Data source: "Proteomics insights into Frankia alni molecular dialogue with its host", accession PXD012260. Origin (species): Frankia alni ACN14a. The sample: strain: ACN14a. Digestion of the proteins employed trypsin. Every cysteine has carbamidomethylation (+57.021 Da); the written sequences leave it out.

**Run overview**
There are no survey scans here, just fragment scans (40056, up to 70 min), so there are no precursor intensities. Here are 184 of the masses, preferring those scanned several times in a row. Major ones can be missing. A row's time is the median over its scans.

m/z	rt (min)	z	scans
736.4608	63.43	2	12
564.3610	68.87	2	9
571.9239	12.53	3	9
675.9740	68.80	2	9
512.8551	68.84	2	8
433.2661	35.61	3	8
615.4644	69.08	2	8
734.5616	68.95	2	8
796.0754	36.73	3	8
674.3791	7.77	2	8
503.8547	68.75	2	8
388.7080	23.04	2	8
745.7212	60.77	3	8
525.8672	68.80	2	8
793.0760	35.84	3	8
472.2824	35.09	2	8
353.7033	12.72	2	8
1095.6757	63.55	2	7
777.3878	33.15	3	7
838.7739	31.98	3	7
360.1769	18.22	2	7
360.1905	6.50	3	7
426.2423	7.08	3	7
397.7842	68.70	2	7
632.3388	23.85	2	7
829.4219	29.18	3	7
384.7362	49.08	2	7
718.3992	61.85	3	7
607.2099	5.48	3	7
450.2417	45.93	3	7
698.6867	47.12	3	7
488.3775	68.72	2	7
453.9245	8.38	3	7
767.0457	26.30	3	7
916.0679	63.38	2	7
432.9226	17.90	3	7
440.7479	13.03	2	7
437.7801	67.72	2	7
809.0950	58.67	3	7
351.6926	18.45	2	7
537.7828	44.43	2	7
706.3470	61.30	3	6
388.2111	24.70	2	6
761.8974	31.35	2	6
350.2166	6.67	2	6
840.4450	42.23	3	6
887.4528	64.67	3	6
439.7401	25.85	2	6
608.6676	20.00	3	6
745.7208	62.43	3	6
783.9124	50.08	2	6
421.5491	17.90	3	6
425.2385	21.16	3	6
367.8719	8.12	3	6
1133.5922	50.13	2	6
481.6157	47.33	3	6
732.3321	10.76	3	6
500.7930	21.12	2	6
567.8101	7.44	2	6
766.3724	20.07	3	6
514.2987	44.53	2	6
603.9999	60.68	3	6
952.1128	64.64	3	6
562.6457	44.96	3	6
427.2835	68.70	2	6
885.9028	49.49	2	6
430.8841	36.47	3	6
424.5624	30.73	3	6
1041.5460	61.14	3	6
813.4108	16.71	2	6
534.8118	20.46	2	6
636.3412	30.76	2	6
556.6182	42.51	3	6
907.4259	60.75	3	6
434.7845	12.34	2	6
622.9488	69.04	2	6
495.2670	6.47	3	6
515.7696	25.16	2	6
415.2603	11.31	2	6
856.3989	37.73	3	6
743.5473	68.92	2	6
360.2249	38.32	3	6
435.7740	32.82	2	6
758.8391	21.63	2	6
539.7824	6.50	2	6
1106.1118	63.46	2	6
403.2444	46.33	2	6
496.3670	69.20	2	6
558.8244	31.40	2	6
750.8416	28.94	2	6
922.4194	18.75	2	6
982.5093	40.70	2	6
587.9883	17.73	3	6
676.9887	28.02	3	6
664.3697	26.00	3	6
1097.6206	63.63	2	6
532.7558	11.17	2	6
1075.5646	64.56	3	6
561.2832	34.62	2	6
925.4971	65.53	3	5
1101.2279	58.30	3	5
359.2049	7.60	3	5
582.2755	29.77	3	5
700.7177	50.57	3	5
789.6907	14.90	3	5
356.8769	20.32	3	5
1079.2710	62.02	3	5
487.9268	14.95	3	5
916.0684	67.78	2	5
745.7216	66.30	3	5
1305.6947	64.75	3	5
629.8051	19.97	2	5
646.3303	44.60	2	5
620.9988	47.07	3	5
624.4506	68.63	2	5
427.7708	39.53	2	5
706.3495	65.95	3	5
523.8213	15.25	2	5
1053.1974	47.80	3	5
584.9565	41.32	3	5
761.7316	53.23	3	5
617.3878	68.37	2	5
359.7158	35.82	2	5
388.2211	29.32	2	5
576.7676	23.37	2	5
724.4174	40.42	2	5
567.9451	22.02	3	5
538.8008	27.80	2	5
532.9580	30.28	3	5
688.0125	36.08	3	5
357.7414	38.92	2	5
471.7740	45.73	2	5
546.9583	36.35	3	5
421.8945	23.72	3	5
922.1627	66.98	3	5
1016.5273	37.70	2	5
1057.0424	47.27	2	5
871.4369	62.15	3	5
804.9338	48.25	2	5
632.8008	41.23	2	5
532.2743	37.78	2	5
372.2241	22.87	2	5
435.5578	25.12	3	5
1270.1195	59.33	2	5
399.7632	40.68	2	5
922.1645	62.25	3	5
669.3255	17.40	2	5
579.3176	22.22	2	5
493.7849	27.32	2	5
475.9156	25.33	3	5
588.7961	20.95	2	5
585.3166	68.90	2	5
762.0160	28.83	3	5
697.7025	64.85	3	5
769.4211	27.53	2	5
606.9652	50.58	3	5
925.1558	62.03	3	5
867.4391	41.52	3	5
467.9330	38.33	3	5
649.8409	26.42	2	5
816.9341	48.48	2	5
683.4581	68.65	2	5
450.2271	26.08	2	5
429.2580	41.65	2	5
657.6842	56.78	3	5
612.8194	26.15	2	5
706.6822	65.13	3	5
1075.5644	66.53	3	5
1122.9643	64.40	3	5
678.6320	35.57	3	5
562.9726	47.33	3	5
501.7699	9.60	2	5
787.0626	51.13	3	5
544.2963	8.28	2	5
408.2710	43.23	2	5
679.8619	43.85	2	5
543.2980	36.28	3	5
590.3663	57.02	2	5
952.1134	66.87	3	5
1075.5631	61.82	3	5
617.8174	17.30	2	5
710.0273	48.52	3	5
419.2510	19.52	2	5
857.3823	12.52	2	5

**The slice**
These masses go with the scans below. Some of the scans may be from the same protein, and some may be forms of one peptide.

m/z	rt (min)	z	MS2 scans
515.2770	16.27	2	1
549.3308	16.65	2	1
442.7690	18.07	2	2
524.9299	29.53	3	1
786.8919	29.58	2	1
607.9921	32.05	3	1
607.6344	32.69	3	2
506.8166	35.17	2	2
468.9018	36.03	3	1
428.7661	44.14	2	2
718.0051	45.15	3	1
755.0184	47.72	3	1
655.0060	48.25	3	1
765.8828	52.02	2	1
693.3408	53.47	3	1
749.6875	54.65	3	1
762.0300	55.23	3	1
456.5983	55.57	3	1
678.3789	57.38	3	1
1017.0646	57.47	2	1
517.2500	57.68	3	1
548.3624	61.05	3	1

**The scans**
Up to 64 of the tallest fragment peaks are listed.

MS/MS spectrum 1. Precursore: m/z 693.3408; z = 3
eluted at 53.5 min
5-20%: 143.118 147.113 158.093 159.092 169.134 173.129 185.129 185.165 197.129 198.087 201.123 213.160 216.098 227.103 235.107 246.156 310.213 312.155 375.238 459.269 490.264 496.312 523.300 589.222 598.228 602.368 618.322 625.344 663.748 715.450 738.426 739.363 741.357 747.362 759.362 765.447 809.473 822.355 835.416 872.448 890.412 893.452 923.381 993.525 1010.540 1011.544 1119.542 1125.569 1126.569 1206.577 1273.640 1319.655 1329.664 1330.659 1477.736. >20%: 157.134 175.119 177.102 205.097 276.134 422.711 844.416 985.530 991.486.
Annotated peaks: y1 +R 175.119, y3 +TV 375.238, y4 +D 490.264, y5 +Q 618.322, y6 +E 747.362, y7 +P 844.416, y7²⁺ 422.711, y8 +F 991.486, y9 +Q 1119.542, y10 +S 1206.577, y11 +L 1319.655, b2 +GF 205.097, b3 +A 276.134, b8 759.362, b9 +L 872.448, y1-NH3 158.093, b8-H2O 741.357, a2 177.102, int. PV-CO 169.134, int. LS-CO 173.129, int. VL-CO 185.165, int. PV 197.129, int. SQ-H2O 198.087, int. LS 201.123, int. VL 213.160, int. SQ 216.098, int. PE 227.103, int. PVL 310.213, int. DPV 312.155
Sequence: GFAATDPVLSQFPEQDTVR
How sure: good
Likely interfering peptide: AIAGSAEFGFDSNALEHLAR [z=3] - b2 185.129, y2 246.156, y5 625.344, y6 738.426, y9 1010.540, y10 1125.569, y12 1329.664

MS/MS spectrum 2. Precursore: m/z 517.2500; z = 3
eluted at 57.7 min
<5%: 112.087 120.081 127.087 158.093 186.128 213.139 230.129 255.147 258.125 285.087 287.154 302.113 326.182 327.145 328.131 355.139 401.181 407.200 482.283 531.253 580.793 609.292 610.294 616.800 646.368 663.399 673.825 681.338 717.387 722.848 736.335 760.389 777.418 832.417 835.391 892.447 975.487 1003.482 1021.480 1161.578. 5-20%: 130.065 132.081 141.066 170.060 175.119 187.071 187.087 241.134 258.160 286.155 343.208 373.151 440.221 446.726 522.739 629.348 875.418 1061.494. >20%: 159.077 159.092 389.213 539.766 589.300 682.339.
Annotated peaks: y1 +R 175.119, y3 +PA 343.208, y6 +MFR 777.418, y6²⁺ 389.213, y7 +D 892.447, y7²⁺ 446.726, y8²⁺ +W 539.766, y9²⁺ +V 589.300, y10²⁺ +W 682.339, b2 +DA 187.071, b3 +W 373.151, y1-NH3 158.093, y3-NH3 326.182, y4-NH3 482.283, y5-NH3 629.348, y6-NH3 760.389, y7-NH3 875.418, y8-NH3 1061.494, y8-NH3²⁺ 531.253, y10-NH3²⁺ 673.825, b3-H2O 355.139, a2 159.077, int. AW-CO 230.129, int. AW 258.125, int. WV-CO 258.160, int. WV 286.155, int. WD 302.113, int. VWD 401.181, imm(R-NH3) 112.087, imm(F) 120.081, imm(W) 159.092
Sequence: DAWVWDMFRPAR
How sure: firm

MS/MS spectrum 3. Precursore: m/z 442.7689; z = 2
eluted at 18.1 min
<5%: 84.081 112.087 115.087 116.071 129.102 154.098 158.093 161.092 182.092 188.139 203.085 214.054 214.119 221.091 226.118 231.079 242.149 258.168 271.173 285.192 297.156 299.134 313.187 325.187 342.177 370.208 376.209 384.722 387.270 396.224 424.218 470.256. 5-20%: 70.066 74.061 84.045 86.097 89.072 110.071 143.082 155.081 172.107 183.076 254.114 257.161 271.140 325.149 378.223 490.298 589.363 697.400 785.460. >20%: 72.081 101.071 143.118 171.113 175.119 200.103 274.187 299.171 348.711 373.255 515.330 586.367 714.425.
Annotated peaks: y1 +R 175.119, y2 +V 274.187, y3 +V 373.255, y5 +AA 515.330, y5²⁺ 258.168, y6 +A 586.367, y7 +Q 714.425, y8 +A 785.460, b2 +VA 171.113, b3 +Q 299.171, b4 +A 370.208, y1-NH3 158.093, y2-NH3 257.161, y7-NH3 697.400, y8-NH3²⁺ 384.722, b5-NH3 424.218, a2 143.118, a3 271.173, int. AA-CO 115.087, int. AA 143.082, int. AQ-CO 172.107, int. AQ 200.103, int. AAA 214.119, int. AAV 242.149, int. AQA 271.140, int. AAAV 313.187, int. AQAA 342.177, imm(V) 72.081, imm(Q-NH3) 84.045, imm(Q) 101.071, imm(R-NH3) 112.087
Sequence: VAQAAAVVR
How sure: firm

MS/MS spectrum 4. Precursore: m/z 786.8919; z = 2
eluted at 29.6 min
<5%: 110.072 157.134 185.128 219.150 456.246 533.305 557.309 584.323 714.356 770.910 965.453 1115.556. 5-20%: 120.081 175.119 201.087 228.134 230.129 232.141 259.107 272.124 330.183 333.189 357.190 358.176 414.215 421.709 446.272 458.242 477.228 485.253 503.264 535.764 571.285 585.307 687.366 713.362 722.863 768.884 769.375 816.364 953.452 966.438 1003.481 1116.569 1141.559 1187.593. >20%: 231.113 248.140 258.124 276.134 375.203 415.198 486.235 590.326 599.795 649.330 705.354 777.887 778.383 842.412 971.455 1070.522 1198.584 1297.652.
Annotated peaks: y1 +R 175.119, y2 +G 232.141, y3 +T 333.189, y4 +I 446.272, y5 +S 533.305, y6 +G 590.326, y7 +D 705.354, y8 +H 842.412, y8²⁺ 421.709, y9 +E 971.455, y9²⁺ 486.235, y10 +V 1070.522, y10²⁺ 535.764, y11 +A 1141.559, y11²⁺ 571.285, y12 +G 1198.584, y12²⁺ 599.795, y13 +V 1297.652, y13²⁺ 649.330, y14²⁺ +F 722.863, b2 +QF 276.134, b3 +V 375.203, b5 +GA 503.264, y9-H2O 953.452, y9-H2O²⁺ 477.228, b2-H2O 258.124, b2-NH3 259.107, b3-H2O 357.190, b3-NH3 358.176, b4-H2O 414.215, b4-NH3 415.198, b5-H2O 485.253, b6-H2O 584.323, b6-NH3 585.307, b7-H2O 713.362, b9-H2O 965.453, b9-NH3 966.438, a2 248.140, prec-H2O²⁺ 777.887, prec-NH3²⁺ 778.383, int. VGA 228.134, imm(H) 110.072, imm(F) 120.081
Sequence: QFVGAVEHDGSITGR
How sure: firm
Likely interfering peptide: AEALALAEDPEGKEK [z=2] - b2 201.087, b3 272.124, b5 456.246, y6 687.366, y10 1115.556

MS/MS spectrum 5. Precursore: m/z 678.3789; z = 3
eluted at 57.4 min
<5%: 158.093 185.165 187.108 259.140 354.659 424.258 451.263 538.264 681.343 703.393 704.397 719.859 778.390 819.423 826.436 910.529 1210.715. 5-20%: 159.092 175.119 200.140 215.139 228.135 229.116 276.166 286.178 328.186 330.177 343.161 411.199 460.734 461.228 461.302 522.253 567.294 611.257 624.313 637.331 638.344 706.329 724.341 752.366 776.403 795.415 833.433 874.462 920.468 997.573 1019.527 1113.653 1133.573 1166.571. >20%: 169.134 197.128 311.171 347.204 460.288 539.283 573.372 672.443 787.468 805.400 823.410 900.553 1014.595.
Annotated peaks: y1 +R 175.119, y2 +T 276.166, y3 +A 347.204, y4 +L 460.288, y5 +L 573.372, y6 +V 672.443, y7 +D 787.468, y8 +I 900.553, y9 +N 1014.595, y10 +V 1113.653, y11 +P 1210.715, b5 611.257, b6 +L 724.341, b7 +V 823.410, b8 +P 920.468, b8²⁺ 460.734, b9 +V 1019.527, b10 +N 1133.573, b10²⁺ 567.294, b12²⁺ +ID 681.343, y1-NH3 158.093, y2-NH3 259.140, y3-NH3 330.177, y9-NH3 997.573, b6-H2O 706.329, b7-H2O 805.400, a7 795.415, int. VP-CO 169.134, int. VP 197.128, int. NI-CO 200.140, int. TL 215.139, int. NI 228.135, int. ID 229.116, int. LAT 286.178, int. PVN 311.171, int. IDV 328.186, int. NID 343.161, int. PVNI 424.258, int. HTLV 451.263, int. PVNID 539.283, imm(W) 159.092
Sequence: WGEHTLVPVNIDVLLATR
How sure: firm

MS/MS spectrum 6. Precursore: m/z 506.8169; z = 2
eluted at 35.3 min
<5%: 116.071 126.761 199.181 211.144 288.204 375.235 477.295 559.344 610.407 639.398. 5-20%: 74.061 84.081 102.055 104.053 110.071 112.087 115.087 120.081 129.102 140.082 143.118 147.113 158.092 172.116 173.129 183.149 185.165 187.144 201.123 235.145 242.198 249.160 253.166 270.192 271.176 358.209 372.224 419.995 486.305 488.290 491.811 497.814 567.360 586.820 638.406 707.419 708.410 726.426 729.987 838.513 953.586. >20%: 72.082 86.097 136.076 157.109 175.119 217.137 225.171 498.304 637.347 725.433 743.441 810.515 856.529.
Annotated peaks: y1 +R 175.119, y2 +L 288.204, y3 +S 375.235, y7 743.441, y7²⁺ 372.224, y8 +L 856.529, b2 +RL 270.192, b5 +PSL 567.360, b6 +A 638.406, b7 +S 725.433, b8 +L 838.513, y1-H2O 157.109, y1-NH3 158.092, y2-NH3 271.176, y3-NH3 358.209, b2-NH3 253.166, b7-H2O 707.419, b7-NH3 708.410, a2 242.198, a6 610.407, a8 810.515, prec-H2O²⁺ 497.814, prec-NH3²⁺ 498.304, int. SL-CO 173.129, int. LP-CO 183.149, int. SL 201.123, int. LP 211.144, imm(L/I) 86.097, imm(R-NH3) 112.087
Sequence: RLPSLASLR
How sure: firm

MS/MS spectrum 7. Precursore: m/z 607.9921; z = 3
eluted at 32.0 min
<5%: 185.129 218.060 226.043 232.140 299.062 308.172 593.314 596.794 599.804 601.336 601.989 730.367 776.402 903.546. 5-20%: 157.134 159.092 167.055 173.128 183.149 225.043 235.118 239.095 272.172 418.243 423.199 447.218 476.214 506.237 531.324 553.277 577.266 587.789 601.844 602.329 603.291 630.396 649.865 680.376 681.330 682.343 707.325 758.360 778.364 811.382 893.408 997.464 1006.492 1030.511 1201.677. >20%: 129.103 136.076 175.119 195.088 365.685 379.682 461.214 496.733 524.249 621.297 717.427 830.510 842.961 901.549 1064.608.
Annotated peaks: y1 +R 175.119, y3 +KD 418.243, y4 +I 531.324, y5 +V 630.396, y6 +S 717.427, y7 +I 830.510, y8 +A 901.549, y9 +Y 1064.608, y10 +H 1201.677, y10²⁺ 601.336, y11²⁺ +P 649.865, y15²⁺ 842.961, b2 +HG 195.088, b3 +L 308.172, b4 +D 423.199, b5 +T 524.249, b6 +P 621.297, b7 +H 758.360, b7²⁺ 379.682, b8²⁺ +Y 461.214, b9²⁺ +A 496.733, b10²⁺ +I 553.277, b11²⁺ +S 596.794, b5-H2O 506.237, b6-H2O 603.291, b11-H2O²⁺ 587.789, a7 730.367, prec-H2O³⁺ 601.989, int. AI-CO 157.134, int. AI 185.129, int. PH 235.118, imm(Y) 136.076
Sequence: HGLDTPHYAISVIKDR
How sure: firm

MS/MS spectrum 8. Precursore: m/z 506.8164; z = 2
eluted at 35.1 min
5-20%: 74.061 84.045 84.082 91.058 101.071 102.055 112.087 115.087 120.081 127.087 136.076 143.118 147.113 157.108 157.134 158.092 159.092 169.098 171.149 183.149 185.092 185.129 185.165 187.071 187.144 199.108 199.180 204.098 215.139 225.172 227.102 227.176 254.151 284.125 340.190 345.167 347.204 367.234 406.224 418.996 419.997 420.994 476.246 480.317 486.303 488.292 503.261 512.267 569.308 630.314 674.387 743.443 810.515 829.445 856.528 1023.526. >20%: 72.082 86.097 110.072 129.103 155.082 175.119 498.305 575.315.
Same precursor as scan 6 and at about the same time. Shared peaks include that scan's y1, y7 and y8.
Annotated peaks: y1 +R 175.119, y7 743.443, y8 +L 856.528, y1-H2O 157.108, y1-NH3 158.092, prec-NH3²⁺ 498.305, imm(L/I) 86.097, imm(R-NH3) 112.087
Sequence: RLPSLASLR
How sure: good

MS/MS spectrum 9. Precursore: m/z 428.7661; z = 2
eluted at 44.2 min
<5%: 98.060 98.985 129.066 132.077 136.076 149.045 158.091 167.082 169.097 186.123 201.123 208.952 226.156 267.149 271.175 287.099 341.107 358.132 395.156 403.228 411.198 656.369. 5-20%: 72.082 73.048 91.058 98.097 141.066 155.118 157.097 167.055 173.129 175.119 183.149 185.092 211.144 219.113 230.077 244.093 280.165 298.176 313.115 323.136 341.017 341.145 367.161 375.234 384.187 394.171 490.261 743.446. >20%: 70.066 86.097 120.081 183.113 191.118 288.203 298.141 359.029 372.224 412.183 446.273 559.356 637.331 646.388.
Relative to scan 6, the neutral mass is about 156.10 Da lighter. The peaks in common include that scan's y1, y2, y3, y7 and y7²⁺.
Annotated peaks: y1 +R 175.119, y2 +L 288.203, y3 +S 375.234, y4 +A 446.273, y5 +L 559.356, y6 +S 646.388, y7 +P 743.446, y7²⁺ 372.224, b2 +LP 211.144, b3 +S 298.176, y1-NH3 158.091, y2-NH3 271.175, b3-H2O 280.165, a2 183.149, imm(P) 70.066, imm(L/I) 86.097
Sequence: LPSLASLR
How sure: firm

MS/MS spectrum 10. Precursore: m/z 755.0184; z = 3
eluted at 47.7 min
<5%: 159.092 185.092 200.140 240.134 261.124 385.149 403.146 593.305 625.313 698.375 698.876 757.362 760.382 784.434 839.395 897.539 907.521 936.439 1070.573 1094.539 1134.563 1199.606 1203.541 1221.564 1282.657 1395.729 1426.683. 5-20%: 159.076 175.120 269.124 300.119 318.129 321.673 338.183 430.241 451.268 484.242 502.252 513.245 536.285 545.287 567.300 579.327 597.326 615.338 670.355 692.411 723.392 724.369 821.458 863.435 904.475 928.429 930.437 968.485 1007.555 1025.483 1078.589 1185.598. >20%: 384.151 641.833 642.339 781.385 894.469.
Annotated peaks: y1 +R 175.120, y2 +Y 338.183, y3 +L 451.268, y4 +Q 579.327, y5 +L 692.411, y6 +E 821.458, y7 +M[Oxidation] 968.485, b2 +SA 159.076, b4 +ED 403.146, b8 936.439, y11-CH4SO 1426.683
Sequence: SAEDLEKYETEM[Oxidation]ELQLYR
How sure: good

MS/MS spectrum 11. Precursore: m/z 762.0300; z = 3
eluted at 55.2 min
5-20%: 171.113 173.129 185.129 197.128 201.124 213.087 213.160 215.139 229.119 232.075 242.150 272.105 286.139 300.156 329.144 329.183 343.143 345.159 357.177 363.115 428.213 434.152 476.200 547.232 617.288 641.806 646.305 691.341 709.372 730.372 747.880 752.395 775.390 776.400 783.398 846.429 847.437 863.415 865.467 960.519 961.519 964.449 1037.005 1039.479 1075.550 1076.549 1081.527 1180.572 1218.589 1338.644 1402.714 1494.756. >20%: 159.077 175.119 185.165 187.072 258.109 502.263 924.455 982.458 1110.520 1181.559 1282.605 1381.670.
Annotated peaks: y1 +R 175.119, y4 +PTE 502.263, y5 +D 617.288, y6 +I 730.372, y8 +GH 924.455, y9 +D 1039.479, y10 +A 1110.520, y11 +A 1181.559, y12 +T 1282.605, y12²⁺ 641.806, y13 +V 1381.670, y13²⁺ 691.341, y14 +L 1494.756, y14²⁺ 747.880, y15²⁺ +A 783.398, y16²⁺ +C 863.415, y18²⁺ +AM 964.449, b2 +DA 187.072, b3 +A 258.109, b4 +V 357.177, b5 +A 428.213, a2 159.077, a4 329.183, int. AV 171.113, int. VT-CO 173.129, int. AL 185.129, int. VT 201.124, int. DP 213.087, int. ID 229.119, int. CA 232.075, int. AAV 242.150, int. CAL 345.159, int. AMC 363.115, int. AMCA 434.152, int. MCAL 476.200
Sequence: DAAVAMCALVTAADGHIDPTER
How sure: firm
Likely interfering peptide: VLGNGDIDVALHVSADAFSASAR [z=3] - b2 213.160, y10 982.458, y11 1081.527, y12 1218.589, y14 1402.714

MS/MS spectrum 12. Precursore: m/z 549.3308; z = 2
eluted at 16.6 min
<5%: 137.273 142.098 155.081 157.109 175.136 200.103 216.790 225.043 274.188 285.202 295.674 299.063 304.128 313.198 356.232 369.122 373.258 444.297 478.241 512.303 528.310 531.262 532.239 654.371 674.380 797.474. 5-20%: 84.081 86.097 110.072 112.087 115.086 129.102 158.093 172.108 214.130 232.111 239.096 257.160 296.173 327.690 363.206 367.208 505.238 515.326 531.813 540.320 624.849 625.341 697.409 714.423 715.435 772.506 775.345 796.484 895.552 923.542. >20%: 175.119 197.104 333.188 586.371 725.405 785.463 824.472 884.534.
Relative to scan 3, this peptide measures about 213.12 Da heavier. Recurring here: that scan's y1, y2, y3, y5, y6, y7 and y8. Moved by the same mass: scan 3's b3 to 512.303 (b5 here).
Annotated peaks: y1 +R 175.119, y2 +V 274.188, y3 +V 373.258, y4 +A 444.297, y5 +A 515.326, y6 +A 586.371, y7 +Q 714.423, y8 +A 785.463, y9 +V 884.534, b2 +GR 214.130, b3 +V 313.198, b5 +AQ 512.303, b7 +AA 654.371, b7²⁺ 327.690, b8 +A 725.405, b8²⁺ 363.206, b9 +V 824.472, b10 +V 923.542, y1-H2O 157.109, y1-NH3 158.093, y2-NH3 257.160, y3-NH3 356.232, y7-NH3 697.409, b2-NH3 197.104, b3-NH3 296.173, b4-NH3 367.208, a3 285.202, a9 796.484, a10 895.552, prec-H2O²⁺ 540.320, int. AQ-CO 172.108, int. AQ 200.103, imm(R-NH3) 112.087
Sequence: GRVAQAAAVVR
How sure: firm

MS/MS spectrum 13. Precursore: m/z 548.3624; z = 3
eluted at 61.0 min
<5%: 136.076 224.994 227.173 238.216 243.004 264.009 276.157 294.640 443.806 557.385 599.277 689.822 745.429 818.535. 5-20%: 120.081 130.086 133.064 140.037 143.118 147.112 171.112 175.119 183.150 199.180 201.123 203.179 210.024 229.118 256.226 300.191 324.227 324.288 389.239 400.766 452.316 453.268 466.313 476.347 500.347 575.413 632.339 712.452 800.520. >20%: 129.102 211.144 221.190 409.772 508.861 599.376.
Annotated peaks: nothing assigned
Sequence: unassigned

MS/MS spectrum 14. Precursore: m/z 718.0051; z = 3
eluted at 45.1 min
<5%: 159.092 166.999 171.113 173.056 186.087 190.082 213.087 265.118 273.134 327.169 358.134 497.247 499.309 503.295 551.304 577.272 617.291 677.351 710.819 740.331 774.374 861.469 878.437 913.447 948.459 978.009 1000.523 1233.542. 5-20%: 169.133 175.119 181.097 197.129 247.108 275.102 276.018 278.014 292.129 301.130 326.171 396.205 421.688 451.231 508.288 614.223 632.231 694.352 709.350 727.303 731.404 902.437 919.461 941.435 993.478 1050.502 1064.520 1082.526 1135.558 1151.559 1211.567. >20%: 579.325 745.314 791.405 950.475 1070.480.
Annotated peaks: y1 +R 175.119, y4 +GYL 508.288, y5 +A 579.325, y6 +D 694.352, y7 +P 791.405, y7²⁺ 396.205, y8 +Q 919.461, y9 +Y 1082.526, y10 +E 1211.567, b2 +HY 301.130, b5 +SED 632.231, b6 +L 745.314, b7²⁺ +P 421.688, b8 +V 941.435, b9 +E 1070.480, b10 +Y 1233.542, y7-NH3 774.374, y8-NH3 902.437, y8-H2O²⁺ 451.231, y9-H2O 1064.520, b5-H2O 614.223, b6-H2O 727.303, a2 273.134, a8 913.447, int. PV-CO 169.133, int. PV 197.129, int. PD 213.087, int. YQ 292.129, int. DLP 326.171, int. PVEYQ 617.291
Sequence: HYSEDLPVEYQPDAGYLR
How sure: firm

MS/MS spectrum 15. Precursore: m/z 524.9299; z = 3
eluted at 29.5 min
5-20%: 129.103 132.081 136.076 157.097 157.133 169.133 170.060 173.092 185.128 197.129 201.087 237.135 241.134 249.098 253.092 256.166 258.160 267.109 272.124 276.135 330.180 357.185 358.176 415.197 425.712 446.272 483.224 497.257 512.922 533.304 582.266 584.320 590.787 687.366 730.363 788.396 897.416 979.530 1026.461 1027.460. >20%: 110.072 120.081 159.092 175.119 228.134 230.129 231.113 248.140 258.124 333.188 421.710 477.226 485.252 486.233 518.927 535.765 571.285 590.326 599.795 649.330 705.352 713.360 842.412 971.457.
The same neutral mass as scan 4, at another charge and at about the same time. Recurring here: that scan's y8, y8²⁺, y9, y9²⁺, y10²⁺, y11²⁺, y12²⁺ and y13²⁺.
Annotated peaks: y1 +R 175.119, y3 +TG 333.188, y4 +I 446.272, y5 +S 533.304, y6 +G 590.326, y7 +D 705.352, y8 +H 842.412, y8²⁺ 421.710, y9 +E 971.457, y9²⁺ 486.233, y10²⁺ +V 535.765, y11²⁺ +A 571.285, y12²⁺ +G 599.795, y13²⁺ +V 649.330, b2 +QF 276.135, y9-H2O²⁺ 477.226, y12-H2O²⁺ 590.787, b2-H2O 258.124, b3-NH3 358.176, b4-NH3 415.197, b5-H2O 485.252, b6-H2O 584.320, b7-H2O 713.360, b8-H2O²⁺ 425.712, b9-H2O²⁺ 483.224, a2 248.140, prec-H2O³⁺ 518.927, int. VG-CO 129.103, int. VG 157.097, int. VGA 228.134, int. EH-H2O 249.098, int. HD 253.092, int. EH 267.109, imm(H) 110.072, imm(F) 120.081
Sequence: QFVGAVEHDGSITGR
How sure: firm

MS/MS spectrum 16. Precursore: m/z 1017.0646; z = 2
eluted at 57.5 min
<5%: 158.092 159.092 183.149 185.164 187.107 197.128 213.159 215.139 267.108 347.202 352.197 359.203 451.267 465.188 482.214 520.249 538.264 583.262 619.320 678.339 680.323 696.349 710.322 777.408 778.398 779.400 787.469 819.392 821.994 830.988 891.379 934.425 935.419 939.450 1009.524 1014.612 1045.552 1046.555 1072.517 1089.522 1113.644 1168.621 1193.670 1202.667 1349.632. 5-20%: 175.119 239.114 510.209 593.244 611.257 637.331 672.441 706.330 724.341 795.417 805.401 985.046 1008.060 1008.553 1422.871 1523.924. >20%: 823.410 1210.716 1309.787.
Same neutral mass as scan 5, in a different charge state and at about the same time. Shared peaks include that scan's b5, b6, b7, y1, y3, y6, y7 and y11.
Annotated peaks: y1 +R 175.119, y3 +AT 347.202, y6 +VLL 672.441, y7 +D 787.469, y11 1210.716, y12 +V 1309.787, y13 +L 1422.871, y14 +T 1523.924, y15²⁺ +H 830.988, b4 510.209, b5 +T 611.257, b6 +L 724.341, b7 +V 823.410, y1-NH3 158.092, y15-H2O²⁺ 821.994, b5-H2O 593.244, b6-H2O 706.330, b7-H2O 805.401, a4 482.214, a5 583.262, a6 696.349, a7 795.417, prec-H2O²⁺ 1008.060, prec-NH3²⁺ 1008.553, int. LV-CO 185.164, int. VP 197.128, int. LV 213.159, int. TL 215.139, int. HT 239.114, int. EH 267.108, int. HTL 352.197, int. HTLV 451.267, imm(W) 159.092
Sequence: WGEHTLVPVNIDVLLATR
How sure: firm

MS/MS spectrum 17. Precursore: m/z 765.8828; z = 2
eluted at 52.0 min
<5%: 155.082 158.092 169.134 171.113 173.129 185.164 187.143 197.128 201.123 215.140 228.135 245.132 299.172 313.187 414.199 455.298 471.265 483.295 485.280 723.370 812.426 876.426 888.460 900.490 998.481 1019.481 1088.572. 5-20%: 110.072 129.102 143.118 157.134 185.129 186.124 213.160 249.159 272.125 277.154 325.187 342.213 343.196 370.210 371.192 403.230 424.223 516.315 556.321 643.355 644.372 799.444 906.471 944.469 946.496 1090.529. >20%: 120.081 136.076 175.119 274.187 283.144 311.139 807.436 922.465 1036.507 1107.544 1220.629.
Annotated peaks: y1 +R 175.119, y2 +V 274.187, y3 +E 403.230, y4 +I 516.315, y5 +Q 644.372, y6 +Y 807.436, y7 +D 922.465, y8 +N 1036.507, y9 +A 1107.544, y10 +L 1220.629, b2 +FY 311.139, b3 +L 424.223, y1-NH3 158.092, y8-NH3 1019.481, a2 283.144, int. LA-CO 157.134, int. LA 185.129, int. YL-CO 249.159, int. YL 277.154, int. LAN 299.172, int. QIE 371.192, int. LAND 414.199, imm(F) 120.081, imm(Y) 136.076
Sequence: FYLANDYQIEVR
How sure: firm

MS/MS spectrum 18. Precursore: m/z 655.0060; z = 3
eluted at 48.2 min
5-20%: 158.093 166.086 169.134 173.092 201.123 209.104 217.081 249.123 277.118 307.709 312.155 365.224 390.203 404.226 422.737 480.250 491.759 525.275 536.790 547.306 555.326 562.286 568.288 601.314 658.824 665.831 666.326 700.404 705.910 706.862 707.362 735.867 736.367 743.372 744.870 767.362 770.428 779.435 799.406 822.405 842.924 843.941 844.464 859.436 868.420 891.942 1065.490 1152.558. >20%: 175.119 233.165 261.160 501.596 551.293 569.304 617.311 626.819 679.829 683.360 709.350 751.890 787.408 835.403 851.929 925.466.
Annotated peaks: y1 +R 175.119, y4 +TAG 404.226, y5 +F 551.293, y6 +D 666.326, y7 +T 767.362, y8 +T 868.420, y10²⁺ +RL 569.304, y11²⁺ +D 626.819, y12²⁺ +L 683.360, y13²⁺ +H 751.890, y14²⁺ +A 787.408, y14³⁺ 525.275, y15²⁺ +E 851.929, y15³⁺ 568.288, y16²⁺ +F 925.466, y16³⁺ 617.311, b2 +LF 261.160, b3 +E 390.203, b8²⁺ 491.759, b12²⁺ 706.862, y1-NH3 158.093, y13-NH3²⁺ 743.372, y15-H2O²⁺ 842.924, b14-NH3²⁺ 822.405, a2 233.165, int. TA 173.092, int. AH 209.104, int. TD 217.081, int. FT 249.123, int. FE 277.118, b12²⁺ iso1 707.362
Sequence: LFEAHLDRLTTDFTAGR
How sure: firm

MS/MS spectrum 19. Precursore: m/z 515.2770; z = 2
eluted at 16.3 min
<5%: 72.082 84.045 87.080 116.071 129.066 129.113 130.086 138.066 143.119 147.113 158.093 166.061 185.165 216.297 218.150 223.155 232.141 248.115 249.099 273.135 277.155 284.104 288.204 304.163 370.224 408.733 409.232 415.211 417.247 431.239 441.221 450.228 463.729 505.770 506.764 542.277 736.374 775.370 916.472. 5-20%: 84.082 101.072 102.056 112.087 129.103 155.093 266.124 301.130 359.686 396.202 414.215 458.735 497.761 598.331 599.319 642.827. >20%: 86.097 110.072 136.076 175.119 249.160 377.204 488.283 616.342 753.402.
Annotated peaks: y1 +R 175.119, y2 +E 304.163, y3 +L 417.247, y4 +A 488.283, y5 +Q 616.342, y6 +H 753.402, y6²⁺ 377.204, y7 +Y 916.472, y7²⁺ 458.735, b2 +LY 277.155, b3 +H 414.215, b4 +Q 542.277, y1-NH3 158.093, y5-H2O 598.331, y5-NH3 599.319, y6-NH3 736.374, y7-NH3²⁺ 450.228, b3-H2O 396.202, a2 249.160, prec-NH3²⁺ 506.764, int. HQ 266.124, int. YH-CO 273.135, int. YH 301.130, imm(E-H2O) 84.045, imm(L/I) 86.097, imm(Q) 101.072, imm(E) 102.056, imm(H) 110.072, imm(R-NH3) 112.087, imm(R) 129.113, imm(Y) 136.076
Sequence: LYHQALER
How sure: firm

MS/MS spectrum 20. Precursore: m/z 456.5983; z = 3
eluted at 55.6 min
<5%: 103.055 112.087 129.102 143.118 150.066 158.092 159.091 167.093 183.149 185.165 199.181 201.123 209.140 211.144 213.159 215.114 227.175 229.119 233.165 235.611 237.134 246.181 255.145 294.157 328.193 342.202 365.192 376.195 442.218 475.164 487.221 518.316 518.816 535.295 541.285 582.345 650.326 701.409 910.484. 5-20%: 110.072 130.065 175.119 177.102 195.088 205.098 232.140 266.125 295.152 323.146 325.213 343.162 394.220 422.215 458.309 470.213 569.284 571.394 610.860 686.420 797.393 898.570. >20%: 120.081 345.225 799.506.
Annotated peaks: y1 +R 175.119, y2 +G 232.140, y3 +L 345.225, y4 +L 458.309, y5 +I 571.394, y6 +D 686.420, y7 +I 799.506, y8 +V 898.570, y9²⁺ +H 518.316, y11²⁺ +AG 582.345, y12²⁺ +G 610.860, b2 +FG 205.098, b5 +AGH 470.213, b5²⁺ 235.611, b6 +V 569.284, b8 +ID 797.393, b9 +I 910.484, y1-NH3 158.092, y2-NH3 215.114, a2 177.102, a5 442.218, a6 541.285, int. GH-CO 167.093, int. VI-CO 185.165, int. GH 195.088, int. IL-CO 199.181, int. ID-CO 201.123, int. HV-CO 209.140, int. VI 213.159, int. IL 227.175, int. ID 229.119, int. HV 237.134, int. AGH 266.125, int. GHV 294.157, int. GAGH 323.146, int. IDI 342.202, int. AGHV 365.192, imm(H) 110.072, imm(R-NH3) 112.087, imm(F) 120.081
Sequence: FGAGHVIDILLGR
How sure: firm

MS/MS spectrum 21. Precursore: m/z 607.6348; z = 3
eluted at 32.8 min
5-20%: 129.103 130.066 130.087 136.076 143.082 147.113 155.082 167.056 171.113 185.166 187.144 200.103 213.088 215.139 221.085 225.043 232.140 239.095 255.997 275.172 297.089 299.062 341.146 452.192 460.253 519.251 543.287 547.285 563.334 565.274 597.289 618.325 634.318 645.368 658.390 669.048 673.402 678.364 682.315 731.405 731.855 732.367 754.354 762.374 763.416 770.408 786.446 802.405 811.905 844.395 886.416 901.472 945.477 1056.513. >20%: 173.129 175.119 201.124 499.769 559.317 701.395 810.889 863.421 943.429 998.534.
Annotated peaks: y1 +K 147.113, y3 +GA 275.172, y9 943.429, y10 +I 1056.513, y11²⁺ +H 597.289, y14²⁺ +NAE 754.354, y15²⁺ +L 810.889, b2 +TV 201.124, y1-H2O 129.103, y1-NH3 130.087, a2 173.129, int. NAEH 452.192
Sequence: TVLNAEHIGPDDFHGAK
How sure: firm

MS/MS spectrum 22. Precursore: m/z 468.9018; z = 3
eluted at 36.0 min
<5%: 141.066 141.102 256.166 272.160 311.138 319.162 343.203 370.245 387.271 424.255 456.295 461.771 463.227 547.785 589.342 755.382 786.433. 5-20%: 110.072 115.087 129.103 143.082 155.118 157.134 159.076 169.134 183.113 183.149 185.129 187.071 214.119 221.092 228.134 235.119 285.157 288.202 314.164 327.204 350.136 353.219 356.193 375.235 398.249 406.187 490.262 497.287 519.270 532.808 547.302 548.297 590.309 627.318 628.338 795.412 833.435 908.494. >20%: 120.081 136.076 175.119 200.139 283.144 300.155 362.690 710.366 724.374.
Annotated peaks: y1 +R 175.119, y3 +LS 375.235, y4 +D 490.262, y5 +H 627.318, y5²⁺ 314.164, y6 +P 724.374, y6²⁺ 362.690, y7 +A 795.412, y8 +L 908.494, y9²⁺ +E 519.270, y10²⁺ +G 547.785, b2 +FY 311.138, a2 283.144, prec-NH3³⁺ 463.227, int. LA-CO 157.134, int. GE-CO 159.076, int. LA 185.129, int. GE 187.071, int. YG 221.092, int. PH 235.119, int. GEL 300.155, int. YGE 350.136, imm(H) 110.072, imm(F) 120.081, imm(Y) 136.076
Sequence: FYGELAPHDLSR
How sure: firm

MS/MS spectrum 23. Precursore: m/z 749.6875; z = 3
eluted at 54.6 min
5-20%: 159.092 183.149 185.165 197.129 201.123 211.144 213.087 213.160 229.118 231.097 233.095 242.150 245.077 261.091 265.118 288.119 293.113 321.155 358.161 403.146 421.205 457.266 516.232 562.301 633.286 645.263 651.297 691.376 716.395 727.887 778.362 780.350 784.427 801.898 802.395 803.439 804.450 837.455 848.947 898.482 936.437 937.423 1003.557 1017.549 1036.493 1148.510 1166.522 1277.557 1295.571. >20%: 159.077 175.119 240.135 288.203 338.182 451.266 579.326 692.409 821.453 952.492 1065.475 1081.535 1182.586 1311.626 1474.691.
Against scan 10, this peptide measures about 15.99 Da lighter. Recurring here: that scan's b4, b8, y1, y2, y3, y4, y5 and y6. Shifted by that mass: that scan's y7 to 952.492.
Annotated peaks: y1 +R 175.119, y2 +Y 338.182, y3 +L 451.266, y4 +Q 579.326, y5 +L 692.409, y6 +E 821.453, y7 +M 952.492, y8 +E 1081.535, y9 +T 1182.586, y10 +E 1311.626, y11 +Y 1474.691, y12²⁺ +K 801.898, b2 +SA 159.077, b3 +E 288.119, b4 +D 403.146, b5 +L 516.232, b8 +EKY 936.437, b9 +E 1065.475, b10 +T 1166.522, b11 +E 1295.571, y2-NH3 321.155, y4-NH3 562.301, y6-H2O 803.439, b10-H2O 1148.510, b11-H2O 1277.557, int. DL-CO 201.123, int. ET-H2O 213.087, int. DL 229.118, int. ET 231.097, int. EM-CO 233.095, int. LQ 242.150, int. ED 245.077, int. EM 261.091, int. YE-CO 265.118, int. YE 293.113, int. EDL 358.161, y12²⁺ iso1 802.395
Sequence: SAEDLEKYETEMELQLYR
How sure: firm

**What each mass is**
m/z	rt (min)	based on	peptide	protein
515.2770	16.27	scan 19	LYHQALER	Uncharacterized protein (Q0RDF6)
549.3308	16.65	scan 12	GRVAQAAAVVR	Tellurium resistance protein (Partial match) (Q0RE72)
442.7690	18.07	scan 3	VAQAAAVVR	Tellurium resistance protein (Partial match) (Q0RE72)
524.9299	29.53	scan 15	QFVGAVEHDGSITGR	Tellurium resistance protein (Partial match) (Q0RE72)
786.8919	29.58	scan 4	QFVGAVEHDGSITGR	Tellurium resistance protein (Partial match) (Q0RE72)
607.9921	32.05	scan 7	HGLDTPHYAISVIKDR	Uncharacterized protein (Q0RDF6)
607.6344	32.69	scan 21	TVLNAEHIGPDDFHGAK	Uncharacterized protein (Q0RDF6)
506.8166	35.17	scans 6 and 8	RLPSLASLR	Tellurium resistance protein (Partial match) (Q0RE72)
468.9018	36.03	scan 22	FYGELAPHDLSR	Uncharacterized protein (Q0RDF6)
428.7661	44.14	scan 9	LPSLASLR	Tellurium resistance protein (Partial match) (Q0RE72)
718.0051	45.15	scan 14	HYSEDLPVEYQPDAGYLR	Uncharacterized protein (Q0RDF6)
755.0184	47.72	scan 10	SAEDLEKYETEM[Oxidation]ELQLYR	Protein often found in Actinomycetes clustered with signal peptidase and/or RNaseHII (Q0RDP8)
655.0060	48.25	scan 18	LFEAHLDRLTTDFTAGR	Tellurium resistance protein (Partial match) (Q0RE72)
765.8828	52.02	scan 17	FYLANDYQIEVR	Protein often found in Actinomycetes clustered with signal peptidase and/or RNaseHII (Q0RDP8)
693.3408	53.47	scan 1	GFAATDPVLSQFPEQDTVR	Tellurium resistance protein (Partial match) (Q0RE72)
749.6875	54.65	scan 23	SAEDLEKYETEMELQLYR	Protein often found in Actinomycetes clustered with signal peptidase and/or RNaseHII (Q0RDP8)
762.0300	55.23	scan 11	DAAVAMCALVTAADGHIDPTER	Tellurium resistance protein (Partial match) (Q0RE72)
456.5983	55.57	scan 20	FGAGHVIDILLGR	recQ
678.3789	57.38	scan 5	WGEHTLVPVNIDVLLATR	Tellurium resistance protein (Partial match) (Q0RE72)
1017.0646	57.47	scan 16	WGEHTLVPVNIDVLLATR	Tellurium resistance protein (Partial match) (Q0RE72)
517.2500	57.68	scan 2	DAWVWDMFRPAR	Protein often found in Actinomycetes clustered with signal peptidase and/or RNaseHII (Q0RDP8)
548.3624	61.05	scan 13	no label	-

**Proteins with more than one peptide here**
- Scans 1, 3, 4, 5, 6, 8, 9, 11, 12, 15, 16 and 18: 9 peptides of Tellurium resistance protein (Partial match) (FRAAL5606, Q0RE72). These scans cover residues 52-66, 94-111, 143-151, 168-189, 194-229 and 241-251 of its 287 residues.
- Scans 2, 10, 17 and 23: 3 peptides of Protein often found in Actinomycetes clustered with signal peptidase and/or RNaseHII (FRAAL5786, Q0RDP8). These scans cover residues 2-19, 38-49 and 64-75 of its 98 residues.
- Scans 7, 14, 19, 21 and 22: 5 peptides of Uncharacterized protein (FRAAL5888, Q0RDF6). These scans cover residues 52-77, 124-139 and 224-252 of its 417 residues.